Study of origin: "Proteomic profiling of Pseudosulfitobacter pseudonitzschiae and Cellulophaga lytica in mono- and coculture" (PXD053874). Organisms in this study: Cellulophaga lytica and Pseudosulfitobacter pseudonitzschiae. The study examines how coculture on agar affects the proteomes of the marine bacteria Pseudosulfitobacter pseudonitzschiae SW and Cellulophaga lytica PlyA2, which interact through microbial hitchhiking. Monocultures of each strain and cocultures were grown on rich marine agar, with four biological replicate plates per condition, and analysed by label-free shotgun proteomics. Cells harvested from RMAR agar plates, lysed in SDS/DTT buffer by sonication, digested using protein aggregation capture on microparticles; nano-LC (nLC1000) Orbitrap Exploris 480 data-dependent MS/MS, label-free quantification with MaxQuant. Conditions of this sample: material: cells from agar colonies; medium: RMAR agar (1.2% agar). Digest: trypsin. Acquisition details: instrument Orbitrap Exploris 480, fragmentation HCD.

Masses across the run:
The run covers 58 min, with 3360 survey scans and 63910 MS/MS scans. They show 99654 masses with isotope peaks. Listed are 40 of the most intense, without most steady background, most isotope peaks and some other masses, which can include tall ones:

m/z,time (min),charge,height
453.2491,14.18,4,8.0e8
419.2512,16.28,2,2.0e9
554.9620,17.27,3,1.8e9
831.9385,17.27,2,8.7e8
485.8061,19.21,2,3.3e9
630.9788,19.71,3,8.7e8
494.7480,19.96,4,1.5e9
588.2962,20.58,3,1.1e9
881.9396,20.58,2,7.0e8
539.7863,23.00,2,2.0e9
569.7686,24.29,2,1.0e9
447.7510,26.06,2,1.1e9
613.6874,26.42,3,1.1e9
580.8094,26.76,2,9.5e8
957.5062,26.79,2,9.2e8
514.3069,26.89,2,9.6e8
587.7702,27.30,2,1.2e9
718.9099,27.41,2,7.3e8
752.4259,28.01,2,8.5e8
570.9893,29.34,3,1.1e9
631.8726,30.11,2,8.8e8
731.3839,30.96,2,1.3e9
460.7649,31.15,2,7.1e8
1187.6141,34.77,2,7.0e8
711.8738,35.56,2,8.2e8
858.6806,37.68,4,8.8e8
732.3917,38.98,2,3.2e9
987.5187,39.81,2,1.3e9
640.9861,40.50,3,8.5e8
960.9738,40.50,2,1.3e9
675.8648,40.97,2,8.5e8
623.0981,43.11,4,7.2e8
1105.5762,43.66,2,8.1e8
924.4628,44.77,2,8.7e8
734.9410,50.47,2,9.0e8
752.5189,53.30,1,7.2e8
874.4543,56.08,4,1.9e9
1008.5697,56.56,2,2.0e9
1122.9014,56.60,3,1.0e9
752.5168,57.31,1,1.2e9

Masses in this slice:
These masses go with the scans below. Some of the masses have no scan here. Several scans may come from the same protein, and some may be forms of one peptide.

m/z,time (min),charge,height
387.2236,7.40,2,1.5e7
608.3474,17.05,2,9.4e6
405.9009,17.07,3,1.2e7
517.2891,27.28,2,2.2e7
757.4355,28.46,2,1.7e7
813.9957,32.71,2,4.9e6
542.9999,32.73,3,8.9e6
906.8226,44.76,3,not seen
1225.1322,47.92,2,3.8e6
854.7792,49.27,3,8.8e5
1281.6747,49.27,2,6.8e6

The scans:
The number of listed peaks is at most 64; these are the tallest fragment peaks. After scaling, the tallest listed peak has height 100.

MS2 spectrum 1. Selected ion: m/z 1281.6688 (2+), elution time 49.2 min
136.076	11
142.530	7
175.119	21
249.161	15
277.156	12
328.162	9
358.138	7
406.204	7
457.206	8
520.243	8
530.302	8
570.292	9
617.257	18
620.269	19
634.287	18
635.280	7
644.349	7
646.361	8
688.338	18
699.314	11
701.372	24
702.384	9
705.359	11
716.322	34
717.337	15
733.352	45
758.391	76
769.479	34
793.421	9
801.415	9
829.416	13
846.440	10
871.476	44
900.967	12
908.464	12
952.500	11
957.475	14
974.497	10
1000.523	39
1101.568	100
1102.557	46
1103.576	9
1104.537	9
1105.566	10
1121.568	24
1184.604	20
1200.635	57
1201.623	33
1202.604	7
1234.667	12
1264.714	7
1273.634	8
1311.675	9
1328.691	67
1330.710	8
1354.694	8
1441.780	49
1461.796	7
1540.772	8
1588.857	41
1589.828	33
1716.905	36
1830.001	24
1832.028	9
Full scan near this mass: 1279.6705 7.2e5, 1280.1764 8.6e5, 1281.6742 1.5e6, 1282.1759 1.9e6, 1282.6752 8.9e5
Matched peaks:
Y immonium	136.076
y1	175.119
a2	249.161
b2	277.156
int. NNV	328.162
int. ENN	358.138
b3	406.204
int. ENNV	457.206
b4	520.243
y4	530.302
b5-NH3	617.257
b5	634.287
y5	644.349
y6	701.372
a6	705.359
b6-NH3	716.322
b6	733.352
y7	758.391
b7-NH3	829.416
b7	846.440
y8	871.476
b8-NH3	957.475
b8	974.497
y9	1000.523
y10	1101.568
b9-NH3	1104.537
b9	1121.568
y11	1200.635
b10	1234.667
y12-NH3	1311.675
y12	1328.691
y13	1441.780
b12	1461.796
y14	1588.857
y15	1716.905
y16	1830.001
Peptide candidates:
1) IYENNVLQFLQVTELGGNNQLR, very high, 99%
Protein: Alpha-2-macroglobulin domain protein (Celly_1124, F0RFK4)

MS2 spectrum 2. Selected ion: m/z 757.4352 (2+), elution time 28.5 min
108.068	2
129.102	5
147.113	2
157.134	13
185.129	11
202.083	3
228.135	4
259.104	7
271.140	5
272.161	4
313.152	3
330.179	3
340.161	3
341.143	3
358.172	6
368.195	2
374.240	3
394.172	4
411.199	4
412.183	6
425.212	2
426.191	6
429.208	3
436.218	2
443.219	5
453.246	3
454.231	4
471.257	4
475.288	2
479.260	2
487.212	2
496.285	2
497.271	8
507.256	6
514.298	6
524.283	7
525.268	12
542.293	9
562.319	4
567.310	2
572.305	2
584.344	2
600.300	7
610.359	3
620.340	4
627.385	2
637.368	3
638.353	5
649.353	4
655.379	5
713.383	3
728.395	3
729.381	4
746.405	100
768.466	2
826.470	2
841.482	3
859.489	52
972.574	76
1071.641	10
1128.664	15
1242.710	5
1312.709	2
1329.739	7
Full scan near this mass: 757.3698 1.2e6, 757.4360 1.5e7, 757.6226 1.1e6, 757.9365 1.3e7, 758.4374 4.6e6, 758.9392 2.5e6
Matched peaks:
y1-H2O	129.102
y1	147.113
a2	157.134
b2	185.129
int. SN	202.083
int. NL	228.135
int. SNG	259.104
int. NGV	271.140
b3	272.161
int. SNGV	358.172
b4-H2O	368.195
y3	374.240
b5-H2O	425.212
y4	475.288
int. PSSTN	487.212
a6	514.298
b6-H2O	524.283
b6-NH3	525.268
b6	542.293
y5	562.319
int. PSSTNL	600.300
a7	627.385
b7-H2O	637.368
b7-NH3	638.353
y6	649.353
b7	655.379
y7-H2O	728.395
y7-NH3	729.381
y7	746.405
b8	768.466
y8-H2O	841.482
y8	859.489
y9	972.574
y10	1071.641
y11	1128.664
y12	1242.710
y13-NH3	1312.709
y13	1329.739
Peptide candidates:
1) ALSNGVILPSSTNLK, very high, 99%
Protein: Alpha-2-macroglobulin domain protein (Celly_1124, F0RFK4)

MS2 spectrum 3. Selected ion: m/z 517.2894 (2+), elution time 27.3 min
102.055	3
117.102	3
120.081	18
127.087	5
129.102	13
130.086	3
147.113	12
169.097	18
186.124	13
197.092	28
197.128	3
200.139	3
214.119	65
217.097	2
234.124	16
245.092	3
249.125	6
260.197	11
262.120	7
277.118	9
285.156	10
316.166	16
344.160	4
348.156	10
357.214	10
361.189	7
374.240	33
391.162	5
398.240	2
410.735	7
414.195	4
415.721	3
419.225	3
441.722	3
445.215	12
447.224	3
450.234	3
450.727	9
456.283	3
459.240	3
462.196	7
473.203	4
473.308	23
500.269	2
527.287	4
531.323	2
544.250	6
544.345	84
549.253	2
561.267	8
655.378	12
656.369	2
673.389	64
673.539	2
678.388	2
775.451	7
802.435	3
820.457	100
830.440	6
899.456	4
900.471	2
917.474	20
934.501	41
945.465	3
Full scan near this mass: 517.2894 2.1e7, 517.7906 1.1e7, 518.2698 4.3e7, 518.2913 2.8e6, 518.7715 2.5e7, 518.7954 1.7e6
Matched peaks:
E immonium	102.055
F immonium	120.081
y1-H2O	129.102
y1-NH3	130.086
y1	147.113
a2	186.124
b2-NH3	197.092
b2	214.119
int. NF-CO	234.124
int. FE-CO	249.125
y2	260.197
int. NF	262.120
int. FE	277.118
int. AVN	285.156
b3-NH3	344.160
int. FEA	348.156
y3-NH3	357.214
b3	361.189
y3	374.240
int. NFE	391.162
int. AVNL	398.240
y7²⁺	410.735
int. EAVN	414.195
int. FEAV	447.224
y4-NH3	456.283
y8-NH3²⁺	459.240
int. NFEA	462.196
b4-NH3	473.203
y4	473.308
y5	544.345
b5	561.267
y6-H2O	655.378
y6	673.389
y7	820.457
y8-NH3	917.474
y8	934.501
Peptide candidates:
1) VNFEAVNLK, very high, 99%
Protein: Alpha-2-macroglobulin domain protein (Celly_1124, F0RFK4)

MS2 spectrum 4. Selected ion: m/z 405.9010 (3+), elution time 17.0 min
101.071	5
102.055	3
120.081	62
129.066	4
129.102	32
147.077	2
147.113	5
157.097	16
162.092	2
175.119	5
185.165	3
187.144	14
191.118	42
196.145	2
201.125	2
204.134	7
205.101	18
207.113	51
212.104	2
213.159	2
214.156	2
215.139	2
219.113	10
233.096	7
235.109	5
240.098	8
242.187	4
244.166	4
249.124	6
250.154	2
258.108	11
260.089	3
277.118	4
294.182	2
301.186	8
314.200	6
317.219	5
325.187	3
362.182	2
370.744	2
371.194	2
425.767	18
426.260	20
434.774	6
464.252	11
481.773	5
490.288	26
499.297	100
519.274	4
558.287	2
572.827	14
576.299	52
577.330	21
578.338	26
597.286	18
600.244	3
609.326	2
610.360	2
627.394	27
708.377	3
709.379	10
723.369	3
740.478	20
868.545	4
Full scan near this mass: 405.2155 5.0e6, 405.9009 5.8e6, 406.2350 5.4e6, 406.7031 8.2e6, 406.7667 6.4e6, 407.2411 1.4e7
Matched peaks:
Q immonium	101.071
E immonium	102.055
F immonium	120.081
y1	175.119
a2	191.118
b2	219.113
int. EQ-H2O	240.098
int. IK	242.187
int. FE-CO	249.124
y4²⁺	250.154
int. EQ	258.108
int. FE	277.118
y5²⁺	314.200
int. PQV	325.187
y6²⁺	370.744
int. EQI	371.194
y7-NH3²⁺	426.260
y7²⁺	434.774
y8-H2O²⁺	490.288
y4	499.297
y9²⁺	572.827
y5-NH3	610.360
y5	627.394
y6	740.478
y7	868.545
Peptide candidates:
1) AFEQIKPQVR, very high, 99%
Protein: Alpha-2-macroglobulin domain protein (Celly_1124, F0RFK4)

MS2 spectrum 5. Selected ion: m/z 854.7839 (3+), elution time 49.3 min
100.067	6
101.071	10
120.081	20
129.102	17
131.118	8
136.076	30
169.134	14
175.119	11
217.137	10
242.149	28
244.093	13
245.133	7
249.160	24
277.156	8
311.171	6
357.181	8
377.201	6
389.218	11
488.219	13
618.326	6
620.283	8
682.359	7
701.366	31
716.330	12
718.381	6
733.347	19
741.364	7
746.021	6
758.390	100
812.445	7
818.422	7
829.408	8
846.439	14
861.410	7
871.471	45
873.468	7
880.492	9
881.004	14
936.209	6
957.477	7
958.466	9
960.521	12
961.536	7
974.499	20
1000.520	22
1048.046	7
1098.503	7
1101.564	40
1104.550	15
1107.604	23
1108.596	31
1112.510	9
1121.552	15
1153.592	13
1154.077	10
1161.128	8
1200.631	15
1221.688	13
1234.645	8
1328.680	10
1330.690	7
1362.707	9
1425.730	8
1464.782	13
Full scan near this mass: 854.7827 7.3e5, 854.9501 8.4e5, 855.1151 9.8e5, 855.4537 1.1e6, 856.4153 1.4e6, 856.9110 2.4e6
Same neutral mass as scan 1, at another charge and at about the same time. The peaks in common include scan 1's y1, y6, y7, y8, y9, y10, y11 and y12.
Matched peaks:
Q immonium	101.071
F immonium	120.081
Y immonium	136.076
y1	175.119
int. LQ	242.149
int. EN	244.093
a2	249.160
b2	277.156
int. LQF	389.218
y6	701.366
b6-NH3	716.330
b6	733.347
y7-NH3	741.364
y7	758.390
b7-NH3	829.408
b7	846.439
y8	871.471
b8-NH3	957.477
b8	974.499
y9	1000.520
y10	1101.564
b9-NH3	1104.550
b9	1121.552
y11	1200.631
b10	1234.645
y12	1328.680
b11	1362.707
Peptide candidates:
1) IYENNVLQFLQVTELGGNNQLR, very high, 99%
Protein: Alpha-2-macroglobulin domain protein (Celly_1124, F0RFK4)

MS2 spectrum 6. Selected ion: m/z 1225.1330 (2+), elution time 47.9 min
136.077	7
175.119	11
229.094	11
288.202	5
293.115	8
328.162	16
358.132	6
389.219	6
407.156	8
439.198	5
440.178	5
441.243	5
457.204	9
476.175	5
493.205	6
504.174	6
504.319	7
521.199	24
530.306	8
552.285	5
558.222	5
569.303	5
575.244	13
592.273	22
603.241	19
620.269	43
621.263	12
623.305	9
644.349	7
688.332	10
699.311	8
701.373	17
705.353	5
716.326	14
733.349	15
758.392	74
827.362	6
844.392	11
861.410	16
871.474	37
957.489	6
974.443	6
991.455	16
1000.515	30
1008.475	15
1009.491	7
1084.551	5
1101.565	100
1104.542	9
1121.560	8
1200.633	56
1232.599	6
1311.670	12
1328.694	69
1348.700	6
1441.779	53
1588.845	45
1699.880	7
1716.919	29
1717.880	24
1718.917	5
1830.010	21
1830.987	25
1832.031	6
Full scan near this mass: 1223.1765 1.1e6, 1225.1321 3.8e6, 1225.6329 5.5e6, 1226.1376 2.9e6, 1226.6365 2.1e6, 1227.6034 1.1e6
Compared with scan 1, this peptide measures about 113.07 Da lighter. Shared peaks include scan 1's y9, y10, y11, y12, y13, y14, y15 and y16. Shifted by that mass: that scan's b6 to 620.269 (b5 here), b8 to 861.410 (b7 here), b9 to 1008.475 (b8 here), b12 to 1348.700 (b11 here).
Matched peaks:
Y immonium	136.077
y1	175.119
int. NN	229.094
y2	288.202
b2	293.115
int. NNV	328.162
int. LQF	389.219
b3	407.156
int. NNVL	441.243
int. ENNV	457.204
a4	493.205
b4-NH3	504.174
b4	521.199
y4	530.306
a5	592.273
b5-NH3	603.241
b5	620.269
y5	644.349
y6	701.373
a6	705.353
b6-NH3	716.326
b6	733.349
y7	758.392
b7-NH3	844.392
b7	861.410
y8	871.474
b8-NH3	991.455
y9	1000.515
b8	1008.475
y10-NH3	1084.551
y10	1101.565
b9-NH3	1104.542
b9	1121.560
y11	1200.633
b10-NH3	1232.599
y12-NH3	1311.670
y12	1328.694
b11	1348.700
y13	1441.779
y14	1588.845
y15-NH3	1699.880
y15	1716.919
y16	1830.010
Peptide candidates:
1) YENNVLQFLQVTELGGNNQLR, very high, 99%
Protein: Alpha-2-macroglobulin domain protein (Celly_1124, F0RFK4)

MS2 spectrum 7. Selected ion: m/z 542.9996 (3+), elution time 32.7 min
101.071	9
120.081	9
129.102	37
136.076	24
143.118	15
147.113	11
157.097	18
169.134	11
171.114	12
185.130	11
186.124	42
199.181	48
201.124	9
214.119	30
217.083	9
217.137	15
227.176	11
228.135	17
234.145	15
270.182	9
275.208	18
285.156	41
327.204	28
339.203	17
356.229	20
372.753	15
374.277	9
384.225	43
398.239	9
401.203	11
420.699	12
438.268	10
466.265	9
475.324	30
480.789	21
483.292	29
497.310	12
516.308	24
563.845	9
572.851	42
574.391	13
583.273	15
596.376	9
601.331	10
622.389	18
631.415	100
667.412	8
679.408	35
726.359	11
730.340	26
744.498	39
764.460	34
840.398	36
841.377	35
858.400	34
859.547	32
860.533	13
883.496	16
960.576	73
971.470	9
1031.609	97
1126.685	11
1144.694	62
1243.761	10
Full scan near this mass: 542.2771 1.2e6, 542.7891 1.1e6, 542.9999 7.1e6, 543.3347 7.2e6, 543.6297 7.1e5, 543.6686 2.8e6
Matched peaks:
a2	129.102
int. GI-CO	143.118
y1	147.113
b2	157.097
int. GI	171.114
int. LA	185.130
int. NV-CO	186.124
int. VT	201.124
int. NV	214.119
int. TD	217.083
int. IN	228.135
b3	270.182
y2	275.208
int. GIN	285.156
int. INV	327.204
a4	356.229
y7²⁺	372.753
y3	374.277
b4	384.225
int. NVLA	398.239
int. LATD	401.203
b5-NH3	466.265
y4	475.324
y9²⁺	480.789
b5	483.292
y10²⁺	516.308
y11-H2O²⁺	563.845
y11²⁺	572.851
y5	574.391
b6	596.376
y12²⁺	622.389
y6	631.415
b7	667.412
y13²⁺	679.408
y7	744.498
y15²⁺	764.460
b9	883.496
y9	960.576
y10	1031.609
y11-H2O	1126.685
y11	1144.694
y12	1243.761
Peptide candidates:
1) VGINVLATDIGVTVKK, very high, 99%
Protein: Alpha-2-macroglobulin domain protein (Celly_1124, F0RFK4)

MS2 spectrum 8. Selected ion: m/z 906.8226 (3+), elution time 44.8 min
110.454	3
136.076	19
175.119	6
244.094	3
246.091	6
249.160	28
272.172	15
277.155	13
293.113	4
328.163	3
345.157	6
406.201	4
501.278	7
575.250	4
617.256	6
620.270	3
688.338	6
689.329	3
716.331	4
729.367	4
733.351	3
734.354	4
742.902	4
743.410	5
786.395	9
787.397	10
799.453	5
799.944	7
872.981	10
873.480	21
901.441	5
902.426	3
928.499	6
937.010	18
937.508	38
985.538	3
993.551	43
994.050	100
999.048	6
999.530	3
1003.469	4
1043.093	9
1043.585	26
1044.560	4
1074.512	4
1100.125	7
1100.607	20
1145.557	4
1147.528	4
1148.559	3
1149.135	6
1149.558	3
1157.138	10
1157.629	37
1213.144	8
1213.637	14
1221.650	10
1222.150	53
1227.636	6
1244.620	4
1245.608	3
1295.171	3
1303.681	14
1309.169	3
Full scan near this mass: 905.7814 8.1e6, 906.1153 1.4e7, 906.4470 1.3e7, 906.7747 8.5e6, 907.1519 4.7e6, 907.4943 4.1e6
Compared with scan 5, the neutral mass is about 156.12 Da heavier. The peaks in common include scan 5's b2, b6 and y1.
Matched peaks:
Y immonium	136.076
y1	175.119
a2	249.160
b2	277.155
int. NNV	328.163
b3	406.201
b5-NH3	617.256
b6-NH3	716.331
b6	733.351
y13²⁺	742.902
y13²⁺ M+1	743.410
y14²⁺	799.453
y15²⁺	872.981
y16-NH3²⁺	928.499
y16²⁺	937.010
y16²⁺ M+1	937.508
y17²⁺	993.551
y17²⁺ M+1	994.050
y18²⁺	1043.093
y19²⁺	1100.125
y20²⁺	1157.138
y21-NH3²⁺	1213.144
y21-NH3²⁺ M+1	1213.637
y21²⁺	1221.650
Peptide candidates:
1) IYENNVLQFLQVTELGGNNQLRR, high, 90%
Protein: Alpha-2-macroglobulin domain protein (Celly_1124, F0RFK4)

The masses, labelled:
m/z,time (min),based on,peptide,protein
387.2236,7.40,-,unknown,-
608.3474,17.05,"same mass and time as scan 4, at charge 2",AFEQIKPQVR,Alpha-2-macroglobulin domain protein (F0RFK4)
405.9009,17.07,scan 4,AFEQIKPQVR,Alpha-2-macroglobulin domain protein (F0RFK4)
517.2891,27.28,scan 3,VNFEAVNLK,Alpha-2-macroglobulin domain protein (F0RFK4)
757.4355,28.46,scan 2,ALSNGVILPSSTNLK,Alpha-2-macroglobulin domain protein (F0RFK4)
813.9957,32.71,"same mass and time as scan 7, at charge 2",VGINVLATDIGVTVKK,Alpha-2-macroglobulin domain protein (F0RFK4)
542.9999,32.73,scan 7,VGINVLATDIGVTVKK,Alpha-2-macroglobulin domain protein (F0RFK4)
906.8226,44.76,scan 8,IYENNVLQFLQVTELGGNNQLRR,Alpha-2-macroglobulin domain protein (F0RFK4)
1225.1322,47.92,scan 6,YENNVLQFLQVTELGGNNQLR,Alpha-2-macroglobulin domain protein (F0RFK4)
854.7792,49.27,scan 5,IYENNVLQFLQVTELGGNNQLR,Alpha-2-macroglobulin domain protein (F0RFK4)
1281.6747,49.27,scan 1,IYENNVLQFLQVTELGGNNQLR,Alpha-2-macroglobulin domain protein (F0RFK4)

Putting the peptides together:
- Scans 1, 2, 3, 4, 5, 6, 7 and 8: 7 peptides of Alpha-2-macroglobulin domain protein (Celly_1124, F0RFK4). These scans cover residues 325-358, 367-389 and 503-518 of its 1836 residues.